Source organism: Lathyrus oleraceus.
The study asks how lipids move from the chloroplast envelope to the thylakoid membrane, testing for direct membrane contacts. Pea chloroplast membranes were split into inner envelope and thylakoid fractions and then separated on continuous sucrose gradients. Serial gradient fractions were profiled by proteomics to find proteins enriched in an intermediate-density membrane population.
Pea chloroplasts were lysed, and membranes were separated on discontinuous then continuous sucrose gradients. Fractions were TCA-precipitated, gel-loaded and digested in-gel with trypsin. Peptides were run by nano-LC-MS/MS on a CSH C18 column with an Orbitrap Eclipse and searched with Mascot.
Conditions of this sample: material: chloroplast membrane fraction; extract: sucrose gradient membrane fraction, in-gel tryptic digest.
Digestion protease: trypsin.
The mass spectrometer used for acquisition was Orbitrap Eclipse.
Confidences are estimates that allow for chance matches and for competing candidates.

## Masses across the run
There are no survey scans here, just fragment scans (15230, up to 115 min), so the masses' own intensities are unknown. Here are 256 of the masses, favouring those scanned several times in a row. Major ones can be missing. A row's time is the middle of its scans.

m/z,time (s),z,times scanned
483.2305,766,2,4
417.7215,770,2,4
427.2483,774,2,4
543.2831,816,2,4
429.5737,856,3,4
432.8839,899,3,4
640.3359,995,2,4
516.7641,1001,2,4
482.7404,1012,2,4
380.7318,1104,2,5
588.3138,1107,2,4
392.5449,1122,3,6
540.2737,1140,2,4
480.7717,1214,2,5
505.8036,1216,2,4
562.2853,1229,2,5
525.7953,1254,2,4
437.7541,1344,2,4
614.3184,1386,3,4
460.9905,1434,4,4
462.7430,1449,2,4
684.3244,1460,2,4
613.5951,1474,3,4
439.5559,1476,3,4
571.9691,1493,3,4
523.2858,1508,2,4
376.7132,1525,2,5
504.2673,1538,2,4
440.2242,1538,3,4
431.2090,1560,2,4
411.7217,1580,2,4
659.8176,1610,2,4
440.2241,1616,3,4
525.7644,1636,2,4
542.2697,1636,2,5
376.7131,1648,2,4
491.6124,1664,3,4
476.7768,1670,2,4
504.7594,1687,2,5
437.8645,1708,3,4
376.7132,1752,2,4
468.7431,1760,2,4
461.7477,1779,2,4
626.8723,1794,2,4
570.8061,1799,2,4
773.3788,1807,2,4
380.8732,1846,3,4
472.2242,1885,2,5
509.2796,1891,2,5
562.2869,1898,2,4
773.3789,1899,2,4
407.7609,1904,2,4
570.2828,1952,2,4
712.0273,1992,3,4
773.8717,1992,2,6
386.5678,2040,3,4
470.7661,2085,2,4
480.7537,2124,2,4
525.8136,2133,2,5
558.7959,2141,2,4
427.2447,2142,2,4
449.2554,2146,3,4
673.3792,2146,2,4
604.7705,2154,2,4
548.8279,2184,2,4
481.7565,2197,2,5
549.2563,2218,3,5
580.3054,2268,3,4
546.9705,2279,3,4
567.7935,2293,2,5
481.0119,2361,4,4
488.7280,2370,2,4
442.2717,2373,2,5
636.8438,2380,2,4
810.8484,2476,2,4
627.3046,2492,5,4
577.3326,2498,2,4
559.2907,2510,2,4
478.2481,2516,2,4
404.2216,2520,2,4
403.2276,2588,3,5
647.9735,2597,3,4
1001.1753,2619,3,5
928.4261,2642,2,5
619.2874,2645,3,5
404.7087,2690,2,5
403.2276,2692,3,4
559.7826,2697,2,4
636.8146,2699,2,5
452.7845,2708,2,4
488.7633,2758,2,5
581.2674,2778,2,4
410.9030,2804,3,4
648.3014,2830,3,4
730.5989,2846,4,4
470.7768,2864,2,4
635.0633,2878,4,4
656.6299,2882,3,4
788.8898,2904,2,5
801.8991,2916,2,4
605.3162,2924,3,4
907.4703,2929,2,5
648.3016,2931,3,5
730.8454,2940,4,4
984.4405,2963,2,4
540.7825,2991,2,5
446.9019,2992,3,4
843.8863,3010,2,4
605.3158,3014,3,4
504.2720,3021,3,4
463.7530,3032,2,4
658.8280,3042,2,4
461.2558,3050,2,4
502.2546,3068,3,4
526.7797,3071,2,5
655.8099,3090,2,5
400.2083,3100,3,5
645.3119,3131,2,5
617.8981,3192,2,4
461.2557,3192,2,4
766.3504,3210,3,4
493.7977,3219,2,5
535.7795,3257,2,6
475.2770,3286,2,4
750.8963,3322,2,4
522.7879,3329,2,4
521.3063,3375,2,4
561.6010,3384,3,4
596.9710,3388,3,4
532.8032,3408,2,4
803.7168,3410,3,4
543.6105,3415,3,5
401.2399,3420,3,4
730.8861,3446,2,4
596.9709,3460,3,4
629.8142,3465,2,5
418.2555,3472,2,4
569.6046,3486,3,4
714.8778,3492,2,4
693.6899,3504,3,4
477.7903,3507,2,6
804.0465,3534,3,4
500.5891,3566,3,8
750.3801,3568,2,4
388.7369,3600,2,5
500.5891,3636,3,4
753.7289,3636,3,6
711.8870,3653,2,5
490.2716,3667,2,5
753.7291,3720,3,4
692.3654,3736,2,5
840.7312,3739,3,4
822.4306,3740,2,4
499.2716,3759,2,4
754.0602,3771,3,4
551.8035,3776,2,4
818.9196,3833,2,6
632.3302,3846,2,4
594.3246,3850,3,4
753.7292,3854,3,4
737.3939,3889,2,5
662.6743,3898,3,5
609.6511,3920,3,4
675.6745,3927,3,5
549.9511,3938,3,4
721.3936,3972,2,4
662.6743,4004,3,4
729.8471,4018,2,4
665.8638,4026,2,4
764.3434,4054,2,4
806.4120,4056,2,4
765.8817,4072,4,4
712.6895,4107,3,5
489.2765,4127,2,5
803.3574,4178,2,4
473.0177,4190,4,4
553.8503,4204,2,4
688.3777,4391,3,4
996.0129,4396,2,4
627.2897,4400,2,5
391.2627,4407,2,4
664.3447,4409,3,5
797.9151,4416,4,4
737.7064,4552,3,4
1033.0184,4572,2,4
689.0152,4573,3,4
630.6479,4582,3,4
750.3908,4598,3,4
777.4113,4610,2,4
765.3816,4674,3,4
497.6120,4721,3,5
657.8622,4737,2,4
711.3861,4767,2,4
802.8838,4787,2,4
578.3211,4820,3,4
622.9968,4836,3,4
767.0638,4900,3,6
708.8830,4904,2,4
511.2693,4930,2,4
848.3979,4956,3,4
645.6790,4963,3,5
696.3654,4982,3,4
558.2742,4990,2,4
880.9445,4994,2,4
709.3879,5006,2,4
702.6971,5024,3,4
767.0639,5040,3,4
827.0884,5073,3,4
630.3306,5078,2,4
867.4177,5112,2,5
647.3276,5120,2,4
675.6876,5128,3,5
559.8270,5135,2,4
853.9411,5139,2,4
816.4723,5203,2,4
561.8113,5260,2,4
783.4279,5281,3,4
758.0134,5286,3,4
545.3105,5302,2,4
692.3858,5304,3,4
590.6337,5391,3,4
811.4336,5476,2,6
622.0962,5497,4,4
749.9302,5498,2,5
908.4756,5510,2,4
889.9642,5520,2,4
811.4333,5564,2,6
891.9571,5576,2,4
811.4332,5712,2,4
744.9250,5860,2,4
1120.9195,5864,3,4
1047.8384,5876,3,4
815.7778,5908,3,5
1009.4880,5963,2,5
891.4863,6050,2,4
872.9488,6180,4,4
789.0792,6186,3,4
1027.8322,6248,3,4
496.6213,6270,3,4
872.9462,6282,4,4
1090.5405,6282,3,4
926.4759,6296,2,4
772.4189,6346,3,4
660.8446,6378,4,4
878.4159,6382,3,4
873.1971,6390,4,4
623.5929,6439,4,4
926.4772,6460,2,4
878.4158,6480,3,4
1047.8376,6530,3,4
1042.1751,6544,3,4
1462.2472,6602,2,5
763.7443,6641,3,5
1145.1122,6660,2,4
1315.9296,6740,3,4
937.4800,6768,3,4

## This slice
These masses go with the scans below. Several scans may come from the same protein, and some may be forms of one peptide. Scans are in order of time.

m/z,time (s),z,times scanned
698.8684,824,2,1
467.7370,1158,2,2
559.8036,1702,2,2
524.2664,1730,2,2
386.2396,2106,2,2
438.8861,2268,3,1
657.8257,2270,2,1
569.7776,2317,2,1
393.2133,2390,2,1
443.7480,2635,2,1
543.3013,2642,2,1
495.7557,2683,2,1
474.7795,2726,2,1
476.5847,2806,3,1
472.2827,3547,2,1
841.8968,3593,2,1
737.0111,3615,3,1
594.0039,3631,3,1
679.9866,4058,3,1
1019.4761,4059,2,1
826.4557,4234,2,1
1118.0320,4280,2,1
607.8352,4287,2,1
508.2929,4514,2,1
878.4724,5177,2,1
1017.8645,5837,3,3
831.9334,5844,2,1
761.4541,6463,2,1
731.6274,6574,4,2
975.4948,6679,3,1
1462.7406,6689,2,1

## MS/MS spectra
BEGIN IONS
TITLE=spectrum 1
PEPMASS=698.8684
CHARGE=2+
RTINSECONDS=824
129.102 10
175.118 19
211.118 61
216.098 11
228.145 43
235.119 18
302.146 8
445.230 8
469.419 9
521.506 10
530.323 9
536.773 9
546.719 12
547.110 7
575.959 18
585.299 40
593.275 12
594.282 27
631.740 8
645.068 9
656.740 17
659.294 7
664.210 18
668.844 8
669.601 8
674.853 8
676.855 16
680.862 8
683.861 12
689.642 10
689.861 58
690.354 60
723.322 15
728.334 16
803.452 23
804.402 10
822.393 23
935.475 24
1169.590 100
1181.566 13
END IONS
First choice: ARPHLVESTSGSR, 99%
Protein: Prohibitin (KIW84_073807, A0A9D4VPM9)
Peaks accounted for: 1169.590 [y11] | 211.118 [b2-17] | 690.354 [precursor-17^2] | 689.861 [precursor-18^2] | 228.145 [b2] | 585.299 [y11^2] | 594.282 [y6] | 935.475 [y9] | 803.452 [b7] | 822.393 [y8] | 175.118 [y1] | 235.119 [internal PH] | 723.322 [y7] | 536.773 [y10^2] | 302.146 [y3-17] | 445.230 [b4-17]

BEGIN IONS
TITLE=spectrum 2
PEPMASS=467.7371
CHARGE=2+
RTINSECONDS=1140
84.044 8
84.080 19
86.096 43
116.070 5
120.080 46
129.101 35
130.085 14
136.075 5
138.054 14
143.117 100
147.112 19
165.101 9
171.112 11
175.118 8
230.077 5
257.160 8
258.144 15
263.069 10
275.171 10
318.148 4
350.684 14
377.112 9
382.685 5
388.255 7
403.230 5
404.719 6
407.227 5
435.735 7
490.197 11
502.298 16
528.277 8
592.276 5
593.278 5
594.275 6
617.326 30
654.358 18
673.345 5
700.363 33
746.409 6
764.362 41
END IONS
First choice: GLM[Oxidation]DNLQK, 99%
Protein: Uncharacterized protein (KIW84_010008, A0A9D4YK10)
Peaks accounted for: 143.117 [a2] | 86.096 [Imm-L/I] | 764.362 [y6] | 129.101 [y1-18] | 700.363 [y6-64] | 617.326 [y5] | 147.112 [y1] | 84.080 [Imm-K-17] | 502.298 [y4] | 258.144 [y2-17] | 350.684 [y6-64^2] | 130.085 [y1-17] | 171.112 [b2] | 490.197 [internal LM[Oxidation]DN] | 263.069 [internal M[Oxidation]D] | 275.171 [y2] | 377.112 [internal M[Oxidation]DN] | 257.160 [y2-18] | 84.044 [Imm-Q-17] | 388.255 [y3] | 435.735 [precursor-64^2] | 230.077 [internal DN] | 382.685 [y6^2] | 318.148 [b3]

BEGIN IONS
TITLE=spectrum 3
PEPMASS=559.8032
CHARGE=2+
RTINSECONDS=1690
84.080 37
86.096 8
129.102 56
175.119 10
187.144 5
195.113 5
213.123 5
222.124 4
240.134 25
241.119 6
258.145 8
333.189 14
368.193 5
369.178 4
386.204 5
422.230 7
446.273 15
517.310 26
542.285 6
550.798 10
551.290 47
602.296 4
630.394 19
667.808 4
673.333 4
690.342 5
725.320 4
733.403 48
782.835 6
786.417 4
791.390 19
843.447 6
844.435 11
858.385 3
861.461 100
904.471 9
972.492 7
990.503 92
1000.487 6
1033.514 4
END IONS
First choice: KEQCLALGTR, 99%
Protein: Photosystem I reaction center subunit II, chloroplastic (KIW84_046436, A0A9D4XR09)
Peaks accounted for: 861.461 [y8] | 990.503 [y9] | 733.403 [y7] | 551.290 [precursor-17^2] | 84.080 [Imm-K-17] | 517.310 [y5] | 240.134 [b2-18] | 630.394 [y6] | 446.273 [y4] | 333.189 [y3] | 844.435 [y8-17] | 550.798 [precursor-18^2] | 175.119 [y1] | 86.096 [Imm-L/I] | 258.145 [b2] | 972.492 [y9-18] | 843.447 [b8] | 241.119 [b2-17] | 368.193 [b3-18] | 386.204 [b3] | 602.296 [b5] | 673.333 [b6] | 369.178 [b3-17] | 786.417 [b7]

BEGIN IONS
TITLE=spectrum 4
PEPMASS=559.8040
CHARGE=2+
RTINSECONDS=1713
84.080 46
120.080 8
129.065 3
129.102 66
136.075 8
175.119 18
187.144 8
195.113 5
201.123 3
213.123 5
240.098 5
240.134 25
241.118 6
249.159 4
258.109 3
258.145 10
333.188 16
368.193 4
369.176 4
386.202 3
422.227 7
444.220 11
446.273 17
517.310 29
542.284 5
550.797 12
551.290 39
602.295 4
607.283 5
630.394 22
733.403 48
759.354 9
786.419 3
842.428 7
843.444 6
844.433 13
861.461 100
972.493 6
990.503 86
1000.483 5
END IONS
Same precursor as scan 3 and at about the same time. Recurring here: that scan's y1, y3, y4, y5, y6, y7, y8 and y9.
First choice: KEQCLALGTR, 99%
Protein: Photosystem I reaction center subunit II, chloroplastic (KIW84_046436, A0A9D4XR09)
Peaks accounted for: 861.461 [y8] | 990.503 [y9] | 733.403 [y7] | 84.080 [Imm-K-17] | 551.290 [precursor-17^2] | 517.310 [y5] | 240.134 [b2-18] | 630.394 [y6] | 175.119 [y1] | 446.273 [y4] | 333.188 [y3] | 844.433 [y8-17] | 550.797 [precursor-18^2] | 258.145 [b2] | 422.227 [b8^2] | 972.493 [y9-18] | 241.118 [b2-17] | 843.444 [b8] | 240.098 [internal EQ-18] | 369.176 [b3-17] | 368.193 [b3-18] | 602.295 [b5] | 386.202 [b3] | 786.419 [b7] | 258.109 [internal EQ]

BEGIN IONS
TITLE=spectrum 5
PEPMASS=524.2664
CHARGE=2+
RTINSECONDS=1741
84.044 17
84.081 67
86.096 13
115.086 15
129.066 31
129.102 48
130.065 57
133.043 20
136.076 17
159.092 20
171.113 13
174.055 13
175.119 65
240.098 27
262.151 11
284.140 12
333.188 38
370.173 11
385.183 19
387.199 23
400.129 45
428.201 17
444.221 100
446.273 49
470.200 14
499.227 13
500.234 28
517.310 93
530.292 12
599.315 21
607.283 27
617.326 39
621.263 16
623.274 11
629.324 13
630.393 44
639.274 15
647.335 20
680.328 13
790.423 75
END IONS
Against scan 3, the neutral mass is about 71.07 Da lighter. The peaks in common include that scan's y1, y3, y4, y5 and y6.
First choice: EQC[Carbamidomethyl]LALGTR, 99%
Protein: Photosystem I reaction center subunit II, chloroplastic (KIW84_046436, A0A9D4XR09)
Peaks accounted for: 517.310 [y5] | 790.423 [y7] | 175.119 [y1] | 446.273 [y4] | 400.129 [b3-18] | 630.393 [y6] | 333.188 [y3] | 240.098 [b2-18] | 387.199 [y7-17^2] | 133.043 [Imm-C(cam)] | 84.044 [Imm-E-18] | 86.096 [Imm-L/I]

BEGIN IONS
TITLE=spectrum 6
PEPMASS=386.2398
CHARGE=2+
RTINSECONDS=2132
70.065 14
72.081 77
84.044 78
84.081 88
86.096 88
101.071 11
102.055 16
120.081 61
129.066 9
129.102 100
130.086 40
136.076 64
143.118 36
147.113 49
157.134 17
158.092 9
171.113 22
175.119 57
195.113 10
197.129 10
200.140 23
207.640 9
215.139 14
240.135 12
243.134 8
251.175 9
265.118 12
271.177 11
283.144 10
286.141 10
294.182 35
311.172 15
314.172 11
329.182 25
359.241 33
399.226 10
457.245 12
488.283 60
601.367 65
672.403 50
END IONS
First choice: VAIEALR, 98%
Protein: Uncharacterized protein (KIW84_011098, A0A9D4YNL2)
Peaks accounted for: 86.096 [Imm-L/I] | 84.044 [Imm-E-18] | 72.081 [Imm-V] | 601.367 [y5] | 488.283 [y4] | 175.119 [y1] | 672.403 [y6] | 143.118 [a2] | 359.241 [y3] | 171.113 [b2] | 102.055 [Imm-E] | 271.177 [y2-17] | 314.172 [internal AIE] | 158.092 [y1-17]

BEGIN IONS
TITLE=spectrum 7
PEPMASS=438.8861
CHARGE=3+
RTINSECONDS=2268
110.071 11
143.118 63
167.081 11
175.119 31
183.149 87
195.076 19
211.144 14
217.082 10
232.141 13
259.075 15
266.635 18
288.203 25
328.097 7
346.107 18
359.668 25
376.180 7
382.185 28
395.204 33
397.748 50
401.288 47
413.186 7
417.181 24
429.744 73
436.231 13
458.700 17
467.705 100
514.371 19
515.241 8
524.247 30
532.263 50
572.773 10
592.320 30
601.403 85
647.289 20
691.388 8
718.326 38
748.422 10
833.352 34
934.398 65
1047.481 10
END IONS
First choice: GIPITDADHYGR, 99%
Protein: NAD(P)H-quinone oxidoreductase subunit U, chloroplastic (KIW84_053025, A0A9D4WP75)
Peaks accounted for: 467.705 [y8^2] | 183.149 [internal IP-28] | 934.398 [y8] | 143.118 [a2] | 532.263 [y4] | 718.326 [y6] | 833.352 [y7] | 395.204 [y3] | 175.119 [y1] | 524.247 [y9^2] | 382.185 [y10^3] | 359.668 [y6^2] | 417.181 [y7^2] | 647.289 [y5] | 266.635 [y4^2] | 458.700 [y8-18^2] | 211.144 [internal IP] | 232.141 [y2] | 110.071 [Imm-H] | 1047.481 [y9] | 217.082 [internal TD] | 572.773 [y10^2] | 515.241 [y4-17]

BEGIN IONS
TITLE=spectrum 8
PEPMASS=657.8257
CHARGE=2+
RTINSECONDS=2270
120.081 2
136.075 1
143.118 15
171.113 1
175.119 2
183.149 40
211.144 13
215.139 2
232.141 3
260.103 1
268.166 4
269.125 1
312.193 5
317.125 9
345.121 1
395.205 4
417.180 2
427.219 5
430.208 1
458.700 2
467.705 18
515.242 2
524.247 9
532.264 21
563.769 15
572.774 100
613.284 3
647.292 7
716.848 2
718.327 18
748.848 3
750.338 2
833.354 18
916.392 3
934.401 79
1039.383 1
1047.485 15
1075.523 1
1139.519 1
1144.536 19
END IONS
The same neutral mass as scan 7, in a different charge state and at about the same time. The peaks in common include scan 7's y6, y7, y7^2, y8, y8^2, y9, y9^2 and y10^2.
First choice: GIPITDADHYGR, 99%
Protein: NAD(P)H-quinone oxidoreductase subunit U, chloroplastic (KIW84_053025, A0A9D4WP75)
Peaks accounted for: 572.774 [y10^2] | 934.401 [y8] | 183.149 [internal IP-28] | 532.264 [y4] | 1144.536 [y10] | 718.327 [y6] | 833.354 [y7] | 467.705 [y8^2] | 563.769 [y10-18^2] | 1047.485 [y9] | 143.118 [a2] | 211.144 [internal IP] | 524.247 [y9^2] | 647.292 [y5] | 312.193 [internal PIT] | 427.219 [internal PITD] | 395.205 [y3] | 268.166 [b3] | 232.141 [y2] | 916.392 [y8-18] | 613.284 [internal PITDAD] | 175.119 [y1] | 458.700 [y8-18^2] | 215.139 [internal IT] | 417.180 [y7^2] | 171.113 [b2] | 136.075 [Imm-Y]

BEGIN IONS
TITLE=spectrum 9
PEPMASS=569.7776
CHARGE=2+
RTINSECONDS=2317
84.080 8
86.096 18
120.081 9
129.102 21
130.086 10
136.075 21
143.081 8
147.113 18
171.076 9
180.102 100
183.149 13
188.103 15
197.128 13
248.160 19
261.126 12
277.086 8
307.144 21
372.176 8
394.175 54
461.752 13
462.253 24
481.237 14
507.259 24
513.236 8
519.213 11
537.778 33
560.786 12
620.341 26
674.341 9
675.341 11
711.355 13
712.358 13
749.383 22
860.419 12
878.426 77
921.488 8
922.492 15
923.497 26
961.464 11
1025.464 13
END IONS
First choice: LM[Oxidation]EELISC[Carbamidomethyl]K, 99%
Protein: SRP54-type proteins GTP-binding domain-containing protein (KIW84_045153, A0A9D5ARC7)
Peaks accounted for: 878.426 [y7] | 394.175 [y3] | 537.778 [precursor-64^2] | 620.341 [y5] | 507.259 [y4] | 749.383 [y6] | 307.144 [y2] | 129.102 [y1-18] | 86.096 [Imm-L/I] | 147.113 [y1] | 481.237 [y8-64^2] | 197.128 [b2-64] | 1025.464 [y8] | 860.419 [y7-18] | 261.126 [b2] | 519.213 [b4] | 961.464 [y8-64] | 130.086 [y1-17] | 84.080 [Imm-K-17] | 513.236 [y8^2] | 277.086 [internal M[Oxidation]E] | 372.176 [internal EEL]

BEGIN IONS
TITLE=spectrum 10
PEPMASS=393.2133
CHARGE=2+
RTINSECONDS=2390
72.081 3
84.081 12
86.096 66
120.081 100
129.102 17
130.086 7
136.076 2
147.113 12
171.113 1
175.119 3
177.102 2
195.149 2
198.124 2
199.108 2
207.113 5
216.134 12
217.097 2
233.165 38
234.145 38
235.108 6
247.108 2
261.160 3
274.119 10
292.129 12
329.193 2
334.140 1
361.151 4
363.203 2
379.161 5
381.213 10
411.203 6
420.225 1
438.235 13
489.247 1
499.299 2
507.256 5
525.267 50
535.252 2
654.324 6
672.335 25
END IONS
First choice: LFSGFSK, 99%
Protein: SRP54-type proteins GTP-binding domain-containing protein (KIW84_045153, A0A9D5ARC7)
Peaks accounted for: 120.081 [Imm-F] | 86.096 [Imm-L/I] | 525.267 [y5] | 234.145 [y2] | 233.165 [a2] | 672.335 [y6] | 129.102 [y1-18] | 438.235 [y4] | 84.081 [Imm-K-17] | 147.113 [y1] | 216.134 [y2-18] | 292.129 [internal FSG] | 274.119 [internal FSG-18] | 381.213 [y3] | 130.086 [y1-17] | 654.324 [y6-18] | 235.108 [internal FS] | 379.161 [internal SGFS] | 507.256 [y5-18] | 207.113 [internal FS-28] | 261.160 [b2] | 363.203 [y3-18] | 217.097 [internal FS-18] | 420.225 [y4-18]

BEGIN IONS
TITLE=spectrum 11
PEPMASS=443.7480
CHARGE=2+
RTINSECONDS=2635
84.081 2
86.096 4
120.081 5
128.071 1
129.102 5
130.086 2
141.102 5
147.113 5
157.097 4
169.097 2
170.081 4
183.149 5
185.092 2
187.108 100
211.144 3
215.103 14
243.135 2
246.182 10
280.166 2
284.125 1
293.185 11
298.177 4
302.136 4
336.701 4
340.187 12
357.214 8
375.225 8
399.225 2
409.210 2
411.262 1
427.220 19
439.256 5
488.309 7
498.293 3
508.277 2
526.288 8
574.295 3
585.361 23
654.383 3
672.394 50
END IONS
First choice: N[Deamidated]VSPIEVK, 98%
Protein: Photosystem I reaction center subunit II, chloroplastic (KIW84_046436, A0A9D4XR09)
Peaks accounted for: 187.108 [a2] | 672.394 [y6] | 585.361 [y5] | 427.220 [internal SPIE] | 215.103 [b2] | 340.187 [internal PIE] | 293.185 [y5^2] | 246.182 [y2] | 357.214 [y3-18] | 375.225 [y3] | 488.309 [y4] | 183.149 [internal PI-28] | 147.113 [y1] | 129.102 [y1-18] | 439.256 [internal PIEV] | 302.136 [b3] | 157.097 [internal SP-28] | 298.177 [internal SPI] | 86.096 [Imm-L/I] | 336.701 [y6^2] | 211.144 [internal PI] | 654.383 [y6-18] | 185.092 [internal SP] | 130.086 [y1-17] | 280.166 [internal SPI-18] | 84.081 [Imm-K-17] | 243.135 [internal IE] | 284.125 [b3-18]

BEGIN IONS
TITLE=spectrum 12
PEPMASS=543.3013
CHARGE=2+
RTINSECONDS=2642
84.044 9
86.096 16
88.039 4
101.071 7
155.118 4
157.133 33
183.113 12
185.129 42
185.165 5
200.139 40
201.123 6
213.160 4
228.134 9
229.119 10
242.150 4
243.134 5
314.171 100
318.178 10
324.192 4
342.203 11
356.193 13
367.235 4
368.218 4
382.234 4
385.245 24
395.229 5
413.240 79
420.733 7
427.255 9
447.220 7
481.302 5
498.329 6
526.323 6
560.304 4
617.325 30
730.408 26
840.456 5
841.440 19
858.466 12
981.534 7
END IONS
First choice: NLQLGLENGK, 99%
Protein: Thylakoid lumenal 17.9 kDa protein, chloroplastic (KIW84_051717, A0A9D5AB14)
Peaks accounted for: 413.240 [internal LGLE] | 200.139 [a2] | 617.325 [y6] | 730.408 [y7] | 841.440 [y8-17] | 86.096 [Imm-L/I] | 356.193 [b3] | 858.466 [y8] | 318.178 [y3] | 84.044 [Imm-E-18] | 228.134 [b2] | 420.733 [y8-18^2] | 447.220 [y4] | 101.071 [Imm-Q] | 840.456 [y8-18] | 560.304 [y5]

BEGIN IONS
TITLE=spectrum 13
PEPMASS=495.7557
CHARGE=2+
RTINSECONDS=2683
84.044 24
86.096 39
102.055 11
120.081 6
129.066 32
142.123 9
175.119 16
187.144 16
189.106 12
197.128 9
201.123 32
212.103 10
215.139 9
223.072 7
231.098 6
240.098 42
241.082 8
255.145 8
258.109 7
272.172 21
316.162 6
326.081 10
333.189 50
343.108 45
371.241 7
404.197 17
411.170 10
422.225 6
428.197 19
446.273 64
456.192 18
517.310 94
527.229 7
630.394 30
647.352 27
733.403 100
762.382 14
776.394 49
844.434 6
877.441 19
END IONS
Relative to scan 5, this peptide measures about 57.02 Da lighter. The peaks in common include scan 5's y1, y3, y4, y5 and y6. Moved by the same mass: scan 5's y7 to 733.403.
First choice: EQCLALGTR, 99%
Protein: Photosystem I reaction center subunit II, chloroplastic (KIW84_046436, A0A9D4XR09)
Peaks accounted for: 733.403 [y7] | 517.310 [y5] | 446.273 [y4] | 333.189 [y3] | 343.108 [b3-18] | 240.098 [b2-18] | 86.096 [Imm-L/I] | 630.394 [y6] | 84.044 [Imm-E-18] | 456.192 [b4-18] | 175.119 [y1] | 102.055 [a1] | 241.082 [b2-17] | 258.109 [b2] | 527.229 [b5-18] | 316.162 [y3-17] | 844.434 [y8-17]

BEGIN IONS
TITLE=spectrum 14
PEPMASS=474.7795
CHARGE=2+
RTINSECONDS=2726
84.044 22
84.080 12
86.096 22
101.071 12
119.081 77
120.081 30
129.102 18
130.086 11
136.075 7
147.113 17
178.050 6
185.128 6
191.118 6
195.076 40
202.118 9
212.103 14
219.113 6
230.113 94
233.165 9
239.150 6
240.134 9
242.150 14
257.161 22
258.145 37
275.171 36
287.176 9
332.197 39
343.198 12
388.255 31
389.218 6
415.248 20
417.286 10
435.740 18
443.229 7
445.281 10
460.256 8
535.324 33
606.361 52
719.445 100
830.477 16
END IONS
First choice: TQLAFIQK, 99%
Protein: Uncharacterized protein (KIW84_010008, A0A9D4YK10)
Peaks accounted for: 719.445 [y6] | 230.113 [b2] | 606.361 [y5] | 332.197 [internal LAF] | 258.145 [y2-17] | 275.171 [y2] | 535.324 [y4] | 388.255 [y3] | 120.081 [Imm-F] | 257.161 [y2-18] | 86.096 [Imm-L/I] | 84.044 [Imm-Q-17] | 129.102 [y1-18] | 147.113 [y1] | 830.477 [y7-17] | 242.150 [internal QL] | 212.103 [b2-18] | 84.080 [Imm-K-17] | 101.071 [Imm-Q] | 343.198 [b3] | 130.086 [y1-17] | 445.281 [internal LAFI] | 202.118 [a2] | 460.256 [internal QLAF] | 219.113 [internal AF] | 185.128 [internal LA] | 389.218 [internal FIQ] | 191.118 [internal AF-28]

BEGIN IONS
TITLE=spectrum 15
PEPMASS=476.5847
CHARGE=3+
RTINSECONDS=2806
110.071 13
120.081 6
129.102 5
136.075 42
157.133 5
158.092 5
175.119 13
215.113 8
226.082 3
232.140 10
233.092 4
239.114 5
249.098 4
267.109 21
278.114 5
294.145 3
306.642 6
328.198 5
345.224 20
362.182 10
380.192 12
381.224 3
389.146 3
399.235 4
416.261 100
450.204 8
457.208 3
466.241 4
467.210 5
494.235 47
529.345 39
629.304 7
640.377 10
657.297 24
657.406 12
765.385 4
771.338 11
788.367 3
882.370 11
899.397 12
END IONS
First choice: HELNYNQIALGR, 99%
Protein: 4Fe-4S ferredoxin-type domain-containing protein (KIW84_030702, A0A9D4XNU4)
Peaks accounted for: 416.261 [y4] | 494.235 [b4] | 136.075 [Imm-Y] | 529.345 [y5] | 657.297 [b5] | 267.109 [b2] | 345.224 [y3] | 175.119 [y1] | 110.071 [Imm-H] | 899.397 [b7] | 657.406 [y6] | 380.192 [b3] | 882.370 [b7-17] | 771.338 [b6] | 640.377 [y6-17] | 362.182 [b3-18] | 232.140 [y2] | 215.113 [y2-17] | 450.204 [b7^2] | 629.304 [a5] | 278.114 [internal NY] | 328.198 [y3-17] | 239.114 [a2] | 158.092 [y1-17] | 466.241 [a4] | 399.235 [y4-17] | 249.098 [b2-18]

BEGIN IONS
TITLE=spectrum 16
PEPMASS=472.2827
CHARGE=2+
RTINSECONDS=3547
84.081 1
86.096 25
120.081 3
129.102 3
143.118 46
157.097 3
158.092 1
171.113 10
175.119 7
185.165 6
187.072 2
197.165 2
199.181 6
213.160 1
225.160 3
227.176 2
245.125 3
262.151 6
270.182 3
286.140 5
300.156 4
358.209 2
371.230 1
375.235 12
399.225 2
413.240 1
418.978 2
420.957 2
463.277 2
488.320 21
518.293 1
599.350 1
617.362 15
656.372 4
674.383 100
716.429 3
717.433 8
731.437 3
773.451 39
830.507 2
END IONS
First choice: GLVGEIISR, 99%
Protein: Nucleoside diphosphate kinase 2, chloroplastic (NDPK2, P47923) (or a close relative)
Peaks accounted for: 674.383 [y6] | 143.118 [a2] | 773.451 [y7] | 86.096 [Imm-L/I] | 488.320 [y4] | 617.362 [y5] | 375.235 [y3] | 171.113 [b2] | 175.119 [y1] | 262.151 [y2] | 199.181 [internal II-28] | 185.165 [internal LV-28] | 286.140 [internal VGE] | 300.156 [internal GEI] | 656.372 [y6-18] | 157.097 [internal VG] | 245.125 [y2-17] | 129.102 [internal VG-28] | 270.182 [b3] | 358.209 [y3-17] | 227.176 [internal II] | 399.225 [internal LVGE] | 187.072 [internal GE] | 463.277 [precursor-18^2] | 213.160 [internal LV] | 599.350 [y5-18] | 413.240 [internal GEII] | 158.092 [y1-17]

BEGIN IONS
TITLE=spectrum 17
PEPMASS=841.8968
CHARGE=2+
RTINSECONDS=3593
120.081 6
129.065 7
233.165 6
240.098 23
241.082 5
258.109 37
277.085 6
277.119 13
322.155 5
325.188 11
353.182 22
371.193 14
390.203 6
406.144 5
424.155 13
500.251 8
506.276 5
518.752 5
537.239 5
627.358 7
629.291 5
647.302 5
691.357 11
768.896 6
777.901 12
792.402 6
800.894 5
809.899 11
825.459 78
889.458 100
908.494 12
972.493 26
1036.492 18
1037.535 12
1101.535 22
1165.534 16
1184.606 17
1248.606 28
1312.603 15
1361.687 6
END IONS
First choice: EQIFEM[Oxidation]PTGGAAIM[Oxidation]R, 99%
Protein: Photosystem I reaction center subunit II, chloroplastic (KIW84_046436, A0A9D4XR09)
Peaks accounted for: 889.458 [y9] | 825.459 [y9-64] | 258.109 [b2] | 1248.606 [y12-64] | 972.493 [y10-64] | 240.098 [b2-18] | 1101.535 [y11-64] | 353.182 [b3-18] | 1036.492 [y10] | 1165.534 [y11] | 1312.603 [y12] | 371.193 [b3] | 277.119 [internal FE] | 424.155 [internal FEM[Oxidation]] | 809.899 [precursor-64^2] | 691.357 [y7] | 500.251 [b4-18] | 627.358 [y7-64] | 129.065 [internal GA] | 390.203 [internal IFE] | 277.085 [internal EM[Oxidation]] | 792.402 [y8] | 1361.687 [y13-64] | 120.081 [Imm-F] | 406.144 [internal FEM[Oxidation]-18] | 629.291 [b5-18] | 518.752 [y10^2] | 322.155 [y2] | 241.082 [b2-17] | 537.239 [internal IFEM[Oxidation]] | 647.302 [b5] | 506.276 [y4]

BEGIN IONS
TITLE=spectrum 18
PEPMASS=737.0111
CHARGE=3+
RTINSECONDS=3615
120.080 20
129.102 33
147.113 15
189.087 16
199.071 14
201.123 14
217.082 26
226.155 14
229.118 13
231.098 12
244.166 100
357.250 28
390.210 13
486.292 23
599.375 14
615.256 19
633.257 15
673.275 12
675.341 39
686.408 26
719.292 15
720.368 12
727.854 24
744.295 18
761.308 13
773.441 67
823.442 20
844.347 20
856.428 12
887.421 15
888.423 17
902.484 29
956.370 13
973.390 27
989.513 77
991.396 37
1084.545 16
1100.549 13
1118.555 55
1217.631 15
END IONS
First choice: SSGENSAGATEVESESSIELPK as its M+1 isotope, 99%
Protein: NAD(P)H-quinone oxidoreductase subunit U, chloroplastic (KIW84_053025, A0A9D4WP75)
Peaks accounted for: 244.166 [y2] | 989.513 [y9] | 773.441 [y7] | 1118.555 [y10] | 991.396 [b11] | 129.102 [y1-18] | 902.484 [y8] | 357.250 [y3] | 973.390 [b11-18] | 686.408 [y6] | 217.082 [internal ES] | 486.292 [y4] | 844.347 [b10-18] | 189.087 [internal ES-28] | 147.113 [y1] | 1217.631 [y11] | 201.123 [internal SI] | 599.375 [y5] | 199.071 [internal ES-18] | 226.155 [y2-18] | 1100.549 [y10-18] | 229.118 [internal EV] | 761.308 [b9] | 231.098 [internal TE]

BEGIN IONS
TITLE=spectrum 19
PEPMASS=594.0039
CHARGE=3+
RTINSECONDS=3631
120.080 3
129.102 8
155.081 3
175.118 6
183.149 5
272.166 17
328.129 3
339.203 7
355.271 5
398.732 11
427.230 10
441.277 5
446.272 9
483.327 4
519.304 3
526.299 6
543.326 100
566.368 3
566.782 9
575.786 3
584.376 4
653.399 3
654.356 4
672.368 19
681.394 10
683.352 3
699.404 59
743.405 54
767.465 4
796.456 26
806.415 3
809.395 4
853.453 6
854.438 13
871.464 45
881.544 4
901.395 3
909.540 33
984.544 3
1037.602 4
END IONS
First choice: KLIGATDPLQAEPGTIR, 99%
Protein: Nucleoside diphosphate kinase 2, chloroplastic (NDPK2, P47923)
Peaks accounted for: 543.326 [y5] | 699.404 [b7] | 743.405 [y7] | 871.464 [y8] | 909.540 [b9] | 796.456 [b8] | 672.368 [y6] | 272.166 [y5^2] | 854.438 [y8-17] | 398.732 [b8^2] | 681.394 [b7-18] | 427.230 [y8-18^2] | 446.272 [y4] | 339.203 [internal PLQ] | 526.299 [y5-17] | 175.118 [y1] | 853.453 [y8-18] | 355.271 [b3] | 1037.602 [b10] | 584.376 [b6] | 483.327 [b5] | 881.544 [a9] | 654.356 [y6-18] | 519.304 [b10^2] | 984.544 [y9] | 566.368 [b6-18] | 155.081 [internal PG]

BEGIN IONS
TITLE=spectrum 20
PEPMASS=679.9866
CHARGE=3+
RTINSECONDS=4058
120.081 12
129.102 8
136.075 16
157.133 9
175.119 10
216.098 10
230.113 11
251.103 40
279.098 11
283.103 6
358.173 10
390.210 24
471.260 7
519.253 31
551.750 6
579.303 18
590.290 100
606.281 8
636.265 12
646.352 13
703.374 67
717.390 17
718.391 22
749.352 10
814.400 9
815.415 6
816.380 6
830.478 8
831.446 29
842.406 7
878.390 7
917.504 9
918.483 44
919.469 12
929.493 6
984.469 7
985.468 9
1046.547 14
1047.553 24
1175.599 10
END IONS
First choice: DYTQQLEGNASQIAESQR, 99%
Protein: Uncharacterized protein (KIW84_010008, A0A9D4YK10)
Peaks accounted for: 590.290 [y5] | 703.374 [y6] | 251.103 [a2] | 519.253 [y4] | 390.210 [y3] | 136.075 [Imm-Y] | 636.265 [b5] | 279.098 [b2] | 230.113 [internal TQ] | 749.352 [b6] | 358.173 [internal TQQ] | 216.098 [internal SQ] | 175.119 [y1] | 814.400 [y7-17] | 471.260 [internal TQQL] | 878.390 [b7]

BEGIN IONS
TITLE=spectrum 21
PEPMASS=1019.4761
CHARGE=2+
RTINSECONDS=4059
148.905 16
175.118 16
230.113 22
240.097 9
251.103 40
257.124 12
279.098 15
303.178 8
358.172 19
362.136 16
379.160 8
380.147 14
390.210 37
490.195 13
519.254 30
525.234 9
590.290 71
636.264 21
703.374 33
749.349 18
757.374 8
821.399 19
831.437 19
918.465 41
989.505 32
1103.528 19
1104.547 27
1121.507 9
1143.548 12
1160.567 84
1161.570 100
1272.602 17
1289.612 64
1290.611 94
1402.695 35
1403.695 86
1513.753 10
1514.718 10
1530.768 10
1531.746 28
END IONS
Same neutral mass as scan 20, in a different charge state and at about the same time. Shared peaks include that scan's b2, b5, b6, y1, y3, y4, y5 and y6.
First choice: DYTQQLEGNASQIAESQR, 99%
Protein: Uncharacterized protein (KIW84_010008, A0A9D4YK10)
Peaks accounted for: 1161.570 [y11 isotope] | 1290.611 [y12 isotope] | 1160.567 [y11] | 590.290 [y5] | 1289.612 [y12] | 918.465 [y8] | 251.103 [a2] | 390.210 [y3] | 1402.695 [y13] | 703.374 [y6] | 989.505 [y9] | 519.254 [y4] | 230.113 [internal TQ] | 636.264 [b5] | 821.399 [y15-17^2] | 358.172 [internal TQQ] | 831.437 [y7] | 749.349 [b6] | 175.118 [y1] | 362.136 [b3-18] | 279.098 [b2] | 380.147 [b3] | 490.195 [b4-18] | 257.124 [internal QQ] | 1143.548 [y11-17] | 1530.768 [y14] | 757.374 [y14-17^2] | 303.178 [y2]

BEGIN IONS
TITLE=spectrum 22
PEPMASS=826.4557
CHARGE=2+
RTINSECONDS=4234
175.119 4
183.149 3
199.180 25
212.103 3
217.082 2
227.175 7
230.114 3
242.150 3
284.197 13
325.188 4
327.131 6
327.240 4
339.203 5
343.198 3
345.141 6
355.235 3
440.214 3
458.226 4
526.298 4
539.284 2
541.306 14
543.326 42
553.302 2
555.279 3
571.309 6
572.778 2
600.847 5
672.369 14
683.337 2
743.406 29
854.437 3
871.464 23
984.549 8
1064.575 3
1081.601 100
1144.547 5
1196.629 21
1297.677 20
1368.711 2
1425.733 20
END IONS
Compared with scan 19, this peptide measures about 128.09 Da lighter. Recurring here: that scan's y1, y5, y6, y7, y8 and y9. Shifted by that mass: that scan's b3 to 227.175 (b2 here), b5 to 355.235 (b4 here), b7 to 571.309 (b6 here).
First choice: LIGATDPLQAEPGTIR, 99%
Protein: Nucleoside diphosphate kinase 2, chloroplastic (NDPK2, P47923)
Peaks accounted for: 1081.601 [y10] | 543.326 [y5] | 743.406 [y7] | 199.180 [a2] | 871.464 [y8] | 1196.629 [y11] | 1297.677 [y12] | 1425.733 [y14] | 541.306 [y10^2] | 672.369 [y6] | 284.197 [b3] | 984.549 [y9] | 227.175 [b2] | 345.141 [internal GATD] | 571.309 [b6] | 339.203 [internal PLQ] | 327.240 [a4] | 526.298 [y5-17] | 175.119 [y1] | 355.235 [b4] | 1064.575 [y10-17] | 854.437 [y8-17] | 230.114 [internal GAT] | 242.150 [internal LQ] | 343.198 [internal IGAT] | 212.103 [internal GAT-18] | 217.082 [internal TD] | 539.284 [internal PLQAE] | 553.302 [b6-18] | 1368.711 [y13]

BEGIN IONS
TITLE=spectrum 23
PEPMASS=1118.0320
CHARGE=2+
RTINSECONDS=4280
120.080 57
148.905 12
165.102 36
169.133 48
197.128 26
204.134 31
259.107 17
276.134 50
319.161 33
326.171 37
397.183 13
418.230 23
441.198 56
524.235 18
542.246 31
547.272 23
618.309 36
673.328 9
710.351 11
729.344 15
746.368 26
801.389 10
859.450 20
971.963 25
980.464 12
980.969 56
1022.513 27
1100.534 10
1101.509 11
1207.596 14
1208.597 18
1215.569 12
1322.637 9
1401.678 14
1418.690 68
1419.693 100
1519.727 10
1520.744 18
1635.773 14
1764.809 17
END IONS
First choice: FQPVEDTPNGQYLQAEVDGK, 99%
Protein: Thylakoid lumenal 17.9 kDa protein, chloroplastic (KIW84_051717, A0A9D5AB14)
Peaks accounted for: 1419.693 [y13 isotope] | 1418.690 [y13] | 120.080 [Imm-F] | 441.198 [internal PVED] | 276.134 [b2] | 169.133 [internal PV-28] | 326.171 [internal PVE] | 618.309 [y6] | 319.161 [y3] | 204.134 [y2] | 542.246 [internal PVEDT] | 1022.513 [y9] | 197.128 [internal PV] | 746.368 [y7] | 971.963 [y18-17^2] | 418.230 [y4] | 547.272 [y5] | 859.450 [y8] | 1208.597 [y11 isotope] | 259.107 [b2-17] | 729.344 [y7-17] | 1207.596 [y11] | 397.183 [internal PNGQ] | 980.464 [y18^2] | 1519.727 [y14] | 673.328 [internal PNGQYL]

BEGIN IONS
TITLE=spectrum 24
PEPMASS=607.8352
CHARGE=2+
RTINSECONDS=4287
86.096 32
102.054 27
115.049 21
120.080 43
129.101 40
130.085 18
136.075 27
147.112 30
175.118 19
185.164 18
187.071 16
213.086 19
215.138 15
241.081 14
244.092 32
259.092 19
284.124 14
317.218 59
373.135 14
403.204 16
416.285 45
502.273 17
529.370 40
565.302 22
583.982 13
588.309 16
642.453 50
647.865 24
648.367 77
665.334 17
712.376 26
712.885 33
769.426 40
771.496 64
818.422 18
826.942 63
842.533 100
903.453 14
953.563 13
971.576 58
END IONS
First choice: GGEEAELLVGLK, 99%
Protein: Translocon-associated protein subunit alpha (KIW84_050079, A0A9D4WGH5)
Peaks accounted for: 842.533 [y8] | 771.496 [y7] | 317.218 [y3] | 971.576 [y9] | 642.453 [y6] | 416.285 [y4] | 529.370 [y5] | 129.101 [y1-18] | 244.092 [b3] | 86.096 [Imm-L/I] | 147.112 [y1] | 102.054 [Imm-E] | 115.049 [b2] | 259.092 [internal EE] | 130.085 [y1-17] | 187.071 [internal GE] | 241.081 [internal EE-18] | 373.135 [b4] | 953.563 [y9-18]

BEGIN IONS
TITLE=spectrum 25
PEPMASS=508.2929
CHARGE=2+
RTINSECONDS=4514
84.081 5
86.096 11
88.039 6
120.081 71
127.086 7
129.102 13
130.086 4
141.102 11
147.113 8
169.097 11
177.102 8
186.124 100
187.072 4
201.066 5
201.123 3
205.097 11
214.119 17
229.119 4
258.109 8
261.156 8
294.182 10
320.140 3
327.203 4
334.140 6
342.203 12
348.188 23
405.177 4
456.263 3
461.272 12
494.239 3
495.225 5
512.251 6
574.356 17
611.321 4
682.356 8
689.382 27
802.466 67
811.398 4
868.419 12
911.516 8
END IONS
First choice: NVLDLLSNK, 99%
Protein: SRP54-type proteins GTP-binding domain-containing protein (KIW84_045153, A0A9D5ARC7)
Peaks accounted for: 186.124 [a2] | 802.466 [y7] | 689.382 [y6] | 348.188 [y3] | 214.119 [b2] | 574.356 [y5] | 129.102 [y1-18] | 342.203 [internal LDL] | 461.272 [y4] | 86.096 [Imm-L/I] | 261.156 [y2] | 147.113 [y1] | 88.039 [Imm-D] | 84.081 [Imm-K-17] | 229.119 [internal LD] | 130.086 [y1-17] | 327.203 [b3] | 201.123 [internal LS]

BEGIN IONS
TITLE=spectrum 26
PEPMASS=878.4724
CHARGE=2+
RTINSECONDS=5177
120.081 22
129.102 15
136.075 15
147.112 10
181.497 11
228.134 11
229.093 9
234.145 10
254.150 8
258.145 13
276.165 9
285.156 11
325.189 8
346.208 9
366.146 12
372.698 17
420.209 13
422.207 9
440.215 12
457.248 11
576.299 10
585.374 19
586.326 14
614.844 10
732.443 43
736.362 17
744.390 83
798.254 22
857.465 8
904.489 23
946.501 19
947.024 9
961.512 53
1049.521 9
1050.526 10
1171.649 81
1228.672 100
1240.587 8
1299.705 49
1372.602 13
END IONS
First choice: ASIGQAGPLGGDFPLVTR, 90%
Protein: ribose-5-phosphate isomerase (KIW84_014499, A0A9D5GZM5)
Peaks accounted for: 1228.672 [y12] | 1171.649 [y11] | 961.512 [y9] | 1299.705 [y13] | 732.443 [y6] | 904.489 [y8] | 120.081 [Imm-F] | 585.374 [y5] | 586.326 [y11^2] | 258.145 [internal SIG] | 440.215 [b5-17] | 228.134 [internal LGG] | 457.248 [b5] | 614.844 [y12^2] | 276.165 [y2] | 325.189 [internal GPLG] | 254.150 [b3-18]

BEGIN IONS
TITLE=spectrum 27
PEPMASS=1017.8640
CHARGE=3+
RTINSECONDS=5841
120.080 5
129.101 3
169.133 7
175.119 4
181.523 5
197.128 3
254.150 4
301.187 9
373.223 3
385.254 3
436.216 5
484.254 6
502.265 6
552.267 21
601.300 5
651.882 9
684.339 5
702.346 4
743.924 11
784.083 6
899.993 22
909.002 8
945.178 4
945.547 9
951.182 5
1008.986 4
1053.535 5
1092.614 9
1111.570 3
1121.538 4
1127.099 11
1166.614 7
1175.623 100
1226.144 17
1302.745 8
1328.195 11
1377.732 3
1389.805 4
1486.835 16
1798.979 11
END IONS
First choice: EAPVGFTPPELDPNTPSPIFGGSTGGLLRK, 90%
Protein: Photosystem I reaction center subunit II, chloroplastic (KIW84_046436, A0A9D4XR09)
Peaks accounted for: 1175.623 [y23^2] | 899.993 [y18^2] | 552.267 [internal PPELD] | 1226.144 [y24^2] | 1486.835 [y15] | 1127.099 [y22^2] | 743.924 [y15^2] | 1798.979 [y18] | 1328.195 [y26^2] | 945.547 [y10] | 1092.614 [y11] | 651.882 [y13^2] | 1302.745 [y13] | 169.133 [internal PV-28] | 1166.614 [y23-18^2] | 502.265 [internal PVGFT] | 120.080 [Imm-F] | 684.339 [b7-18] | 436.216 [b5-18] | 601.300 [b6] | 254.150 [internal PVG] | 702.346 [b7] | 197.128 [internal PV] | 1377.732 [y27^2] | 129.101 [y1-18]

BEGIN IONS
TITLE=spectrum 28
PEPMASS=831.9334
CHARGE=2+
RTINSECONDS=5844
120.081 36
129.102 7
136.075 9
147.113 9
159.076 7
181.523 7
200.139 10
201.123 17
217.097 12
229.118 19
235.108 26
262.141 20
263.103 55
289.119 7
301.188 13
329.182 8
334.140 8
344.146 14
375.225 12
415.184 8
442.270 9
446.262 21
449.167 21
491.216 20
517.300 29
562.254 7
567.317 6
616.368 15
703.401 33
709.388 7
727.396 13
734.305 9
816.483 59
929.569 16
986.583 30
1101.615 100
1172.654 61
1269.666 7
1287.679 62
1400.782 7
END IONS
First choice: FDIDAN[Deamidated]GILSVAAIDK, 99%
Protein: Stromal 70 kDa heat shock-related protein, chloroplastic (HSP70, Q02028)
Peaks accounted for: 1101.615 [y11] | 1287.679 [y13] | 1172.654 [y12] | 816.483 [y8] | 263.103 [b2] | 120.081 [Imm-F] | 703.401 [y7] | 986.583 [y10] | 517.300 [y5] | 235.108 [a2] | 446.262 [y4] | 262.141 [y2] | 491.216 [b4] | 229.118 [internal DI] | 201.123 [internal LS] | 929.569 [y9] | 616.368 [y6] | 344.146 [internal DID] | 375.225 [y3] | 734.305 [b7] | 147.113 [y1] | 415.184 [internal DIDA] | 329.182 [internal SVAA] | 129.102 [y1-18] | 1269.666 [y13-18] | 1400.782 [y14] | 562.254 [b5]

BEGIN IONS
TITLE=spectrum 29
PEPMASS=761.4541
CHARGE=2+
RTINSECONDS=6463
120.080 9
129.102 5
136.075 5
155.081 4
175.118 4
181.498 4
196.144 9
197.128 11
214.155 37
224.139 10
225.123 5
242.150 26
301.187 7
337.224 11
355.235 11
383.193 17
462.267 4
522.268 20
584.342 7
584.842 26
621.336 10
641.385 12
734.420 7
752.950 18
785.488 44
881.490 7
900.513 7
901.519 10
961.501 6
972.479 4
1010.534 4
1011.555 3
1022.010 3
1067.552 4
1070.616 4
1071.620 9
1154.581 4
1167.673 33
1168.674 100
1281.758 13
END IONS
First choice: QILPGLDPLLSSLR, 99%
Protein: Pyridoxine 4-dehydrogenase (KIW84_052299, A0A9D4WPL1)
Peaks accounted for: 785.488 [y7] | 214.155 [a2] | 1167.673 [y11] | 242.150 [b2] | 752.950 [precursor-17^2] | 383.193 [internal PGLD] | 337.224 [b3-18] | 355.235 [b3] | 224.139 [b2-18] | 900.513 [y8] | 584.342 [y11^2] | 225.123 [b2-17] | 175.118 [y1] | 155.081 [internal PG] | 1070.616 [y10] | 462.267 [y4]
Likely also present: QLVASGKPDSFSGEFLVPSYR (3+, m/z 762.06): 522.268 [y4] | 621.336 [y5] | 734.420 [y6] | 881.490 [y7] | 1010.534 [y8] | 1067.552 [y9] | 1154.581 [y10]

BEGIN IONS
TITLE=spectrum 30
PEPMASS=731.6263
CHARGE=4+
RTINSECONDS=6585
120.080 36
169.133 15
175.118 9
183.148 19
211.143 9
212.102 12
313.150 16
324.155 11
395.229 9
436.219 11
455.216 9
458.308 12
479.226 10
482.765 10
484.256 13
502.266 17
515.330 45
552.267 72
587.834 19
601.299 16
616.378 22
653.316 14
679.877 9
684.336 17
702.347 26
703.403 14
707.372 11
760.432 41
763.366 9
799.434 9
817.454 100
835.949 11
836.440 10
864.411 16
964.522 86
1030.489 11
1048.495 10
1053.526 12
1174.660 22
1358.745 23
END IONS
Relative to scan 27, the neutral mass is about 128.09 Da lighter. Shared peaks include scan 27's b6 and b7. Shifted by that mass, divided by the ion's charge: scan 27's y10 to 817.454 (y9 here), y11 to 964.522 (y10 here), y13 to 1174.660 (y12 here), y13^2 to 587.834 (y12^2 here), y15 to 1358.745 (y14 here).
First choice: EAPVGFTPPELDPNTPSPIFGGSTGGLLR, 90%
Protein: Photosystem I reaction center subunit II, chloroplastic (KIW84_046436, A0A9D4XR09)
Peaks accounted for: 817.454 [y9] | 964.522 [y10] | 552.267 [internal PPELD] | 515.330 [y5] | 760.432 [y8] | 120.080 [Imm-F] | 702.347 [b7] | 1358.745 [y14] | 1174.660 [y12] | 616.378 [y6] | 183.148 [internal PI-28] | 587.834 [y12^2] | 684.336 [b7-18] | 502.266 [internal PVGFT] | 601.299 [b6] | 313.150 [internal PNT] | 212.102 [internal PN] | 458.308 [y4] | 835.949 [y17^2] | 436.219 [b5-18] | 324.155 [internal PPE] | 482.765 [y10^2] | 455.216 [internal PELD] | 679.877 [y14^2] | 211.143 [internal PI] | 395.229 [internal PSPI] | 175.118 [y1]

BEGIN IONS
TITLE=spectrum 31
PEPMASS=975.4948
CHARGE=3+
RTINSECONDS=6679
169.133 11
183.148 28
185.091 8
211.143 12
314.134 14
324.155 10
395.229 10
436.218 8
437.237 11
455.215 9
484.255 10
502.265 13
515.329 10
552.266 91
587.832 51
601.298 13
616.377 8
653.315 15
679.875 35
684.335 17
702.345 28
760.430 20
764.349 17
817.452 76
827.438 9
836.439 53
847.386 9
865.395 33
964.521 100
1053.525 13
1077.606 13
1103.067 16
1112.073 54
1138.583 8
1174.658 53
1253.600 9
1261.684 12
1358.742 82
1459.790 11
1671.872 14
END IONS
Compared with scan 30, this peptide measures about 0.99 Da heavier. Recurring here: that scan's y6, y8, y9, y10, y12, y12^2, y14 and y14^2. Shifted by that mass, divided by the ion's charge: scan 30's y17^2 to 836.439.
First choice: EAPVGFTPPELDPN[Deamidated]TPSPIFGGSTGGLLR, 95%
Protein: Photosystem I reaction center subunit II, chloroplastic (KIW84_046436, A0A9D4XR09)
Peaks accounted for: 964.521 [y10] | 552.266 [internal PPELD] | 1358.742 [y14] | 817.452 [y9] | 1112.073 [y22^2] | 1174.658 [y12] | 836.439 [y17^2] | 587.832 [y12^2] | 679.875 [y14^2] | 702.345 [b7] | 183.148 [internal PI-28] | 760.430 [y8] | 684.335 [b7-18] | 1103.067 [y22-18^2] | 1671.872 [y17] | 314.134 [internal PN[Deamidated]T] | 601.298 [b6] | 502.265 [internal PVGFT] | 1077.606 [y11] | 1261.684 [y13] | 211.143 [internal PI] | 1459.790 [y15] | 437.237 [internal PPEL] | 515.329 [y5] | 324.155 [internal PPE] | 395.229 [internal PSPI] | 455.215 [internal PELD] | 1253.600 [b12] | 827.438 [y17-18^2] | 436.218 [b5-18] | 1138.583 [b11] | 185.091 [internal PS] | 616.377 [y6]

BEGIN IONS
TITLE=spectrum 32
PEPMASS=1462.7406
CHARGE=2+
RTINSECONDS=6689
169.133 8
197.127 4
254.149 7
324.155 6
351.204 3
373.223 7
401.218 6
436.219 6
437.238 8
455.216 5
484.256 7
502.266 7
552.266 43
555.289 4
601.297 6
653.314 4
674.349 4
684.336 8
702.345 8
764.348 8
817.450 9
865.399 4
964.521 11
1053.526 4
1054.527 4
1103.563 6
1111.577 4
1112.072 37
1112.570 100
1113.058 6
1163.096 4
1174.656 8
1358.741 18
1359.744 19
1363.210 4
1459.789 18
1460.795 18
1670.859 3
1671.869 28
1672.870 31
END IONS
Same neutral mass as scan 31, at another charge and at about the same time. Recurring here: that scan's b7, y9, y10, y12, y14, y15, y17 and y22^2.
First choice: EAPVGFTPPELDPN[Deamidated]TPSPIFGGSTGGLLR, 90%
Protein: Photosystem I reaction center subunit II, chloroplastic (KIW84_046436, A0A9D4XR09)
Peaks accounted for: 552.266 [internal PPELD] | 1112.072 [y22^2] | 1672.870 [y17 isotope] | 1671.869 [y17] | 1359.744 [y14 isotope] | 1358.741 [y14] | 1459.789 [y15] | 1460.795 [y15 isotope] | 964.521 [y10] | 817.450 [y9] | 1174.656 [y12] | 437.238 [internal PPEL] | 684.336 [b7-18] | 702.345 [b7] | 502.266 [internal PVGFT] | 254.149 [internal PVG] | 601.297 [b6] | 1103.563 [y22-17^2] | 324.155 [internal PPE] | 401.218 [internal PVGF] | 436.219 [b5-18] | 455.216 [internal PELD] | 1054.527 [y21-18^2] | 674.349 [a7]

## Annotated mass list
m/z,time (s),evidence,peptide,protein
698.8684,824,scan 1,ARPHLVESTSGSR,Prohibitin (A0A9D4VPM9)
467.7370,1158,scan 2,GLM[Oxidation]DNLQK,Uncharacterized protein (A0A9D4YK10)
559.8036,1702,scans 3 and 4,KEQCLALGTR,"Photosystem I reaction center subunit II, chloroplastic (A0A9D4XR09)"
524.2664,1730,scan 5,EQC[Carbamidomethyl]LALGTR,"Photosystem I reaction center subunit II, chloroplastic (A0A9D4XR09)"
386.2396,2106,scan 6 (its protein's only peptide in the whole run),VAIEALR,Uncharacterized protein (A0A9D4YNL2) (rests on one peptide)
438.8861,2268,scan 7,GIPITDADHYGR,"NAD(P)H-quinone oxidoreductase subunit U, chloroplastic (A0A9D4WP75)"
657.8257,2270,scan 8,GIPITDADHYGR,"NAD(P)H-quinone oxidoreductase subunit U, chloroplastic (A0A9D4WP75)"
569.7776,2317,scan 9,LM[Oxidation]EELISC[Carbamidomethyl]K,SRP54-type proteins GTP-binding domain-containing protein (A0A9D5ARC7)
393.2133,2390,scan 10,LFSGFSK,SRP54-type proteins GTP-binding domain-containing protein (A0A9D5ARC7)
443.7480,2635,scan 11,N[Deamidated]VSPIEVK,"Photosystem I reaction center subunit II, chloroplastic (A0A9D4XR09)"
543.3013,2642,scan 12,NLQLGLENGK,"Thylakoid lumenal 17.9 kDa protein, chloroplastic (A0A9D5AB14)"
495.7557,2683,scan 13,EQCLALGTR,"Photosystem I reaction center subunit II, chloroplastic (A0A9D4XR09)"
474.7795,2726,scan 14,TQLAFIQK,Uncharacterized protein (A0A9D4YK10)
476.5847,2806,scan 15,HELNYNQIALGR,4Fe-4S ferredoxin-type domain-containing protein (A0A9D4XNU4)
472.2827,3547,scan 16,GLVGEIISR,NDPK2 (or a close relative)
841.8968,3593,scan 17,EQIFEM[Oxidation]PTGGAAIM[Oxidation]R,"Photosystem I reaction center subunit II, chloroplastic (A0A9D4XR09)"
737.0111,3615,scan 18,SSGENSAGATEVESESSIELPK as its M+1 isotope,"NAD(P)H-quinone oxidoreductase subunit U, chloroplastic (A0A9D4WP75)"
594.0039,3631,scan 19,KLIGATDPLQAEPGTIR,NDPK2
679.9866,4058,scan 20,DYTQQLEGNASQIAESQR,Uncharacterized protein (A0A9D4YK10)
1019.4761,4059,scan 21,DYTQQLEGNASQIAESQR,Uncharacterized protein (A0A9D4YK10)
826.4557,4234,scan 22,LIGATDPLQAEPGTIR,NDPK2
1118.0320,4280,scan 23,FQPVEDTPNGQYLQAEVDGK,"Thylakoid lumenal 17.9 kDa protein, chloroplastic (A0A9D5AB14)"
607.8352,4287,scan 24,GGEEAELLVGLK,Translocon-associated protein subunit alpha (A0A9D4WGH5)
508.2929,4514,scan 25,NVLDLLSNK,SRP54-type proteins GTP-binding domain-containing protein (A0A9D5ARC7)
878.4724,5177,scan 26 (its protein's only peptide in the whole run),ASIGQAGPLGGDFPLVTR,ribose-5-phosphate isomerase (A0A9D5GZM5) (rests on one peptide)
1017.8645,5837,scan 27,EAPVGFTPPELDPNTPSPIFGGSTGGLLRK,"Photosystem I reaction center subunit II, chloroplastic (A0A9D4XR09)"
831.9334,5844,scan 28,FDIDAN[Deamidated]GILSVAAIDK,HSP70
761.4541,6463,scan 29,QILPGLDPLLSSLR,Pyridoxine 4-dehydrogenase (A0A9D4WPL1)
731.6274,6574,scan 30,EAPVGFTPPELDPNTPSPIFGGSTGGLLR,"Photosystem I reaction center subunit II, chloroplastic (A0A9D4XR09)"
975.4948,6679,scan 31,EAPVGFTPPELDPN[Deamidated]TPSPIFGGSTGGLLR,"Photosystem I reaction center subunit II, chloroplastic (A0A9D4XR09)"
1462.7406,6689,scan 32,EAPVGFTPPELDPN[Deamidated]TPSPIFGGSTGGLLR,"Photosystem I reaction center subunit II, chloroplastic (A0A9D4XR09)"

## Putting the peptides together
- Scans 2, 14, 20 and 21: 3 peptides of Uncharacterized protein (KIW84_010008, A0A9D4YK10). These scans cover residues 59-66, 76-83 and 93-110 of its 301 residues.
- Scans 3, 4, 5, 11, 13, 17, 27, 30, 31 and 32: 6 peptides of Photosystem I reaction center subunit II, chloroplastic (KIW84_046436, A0A9D4XR09). These scans cover residues 60-89, 105-119, 130-139 and 190-197 of its 220 residues.
- Scans 7, 8 and 18: 2 peptides of NAD(P)H-quinone oxidoreductase subunit U, chloroplastic (KIW84_053025, A0A9D4WP75). These scans cover residues 47-68 and 85-96 of its 215 residues.
- Scans 9, 10 and 25: 3 peptides of SRP54-type proteins GTP-binding domain-containing protein (KIW84_045153, A0A9D5ARC7). These scans cover residues 68-74, 144-152 and 266-274 of its 367 residues.
- Scans 12 and 23: 2 peptides of Thylakoid lumenal 17.9 kDa protein, chloroplastic (KIW84_051717, A0A9D5AB14). These scans cover residues 75-84 and 136-155 of its 217 residues.
- Scans 16, 19 and 22: 3 peptides of Nucleoside diphosphate kinase 2, chloroplastic (NDPK2, P47923). These scans cover residues 97-105 and 167-183 of its 230 residues. 1 of the peptides could also come from a close relative.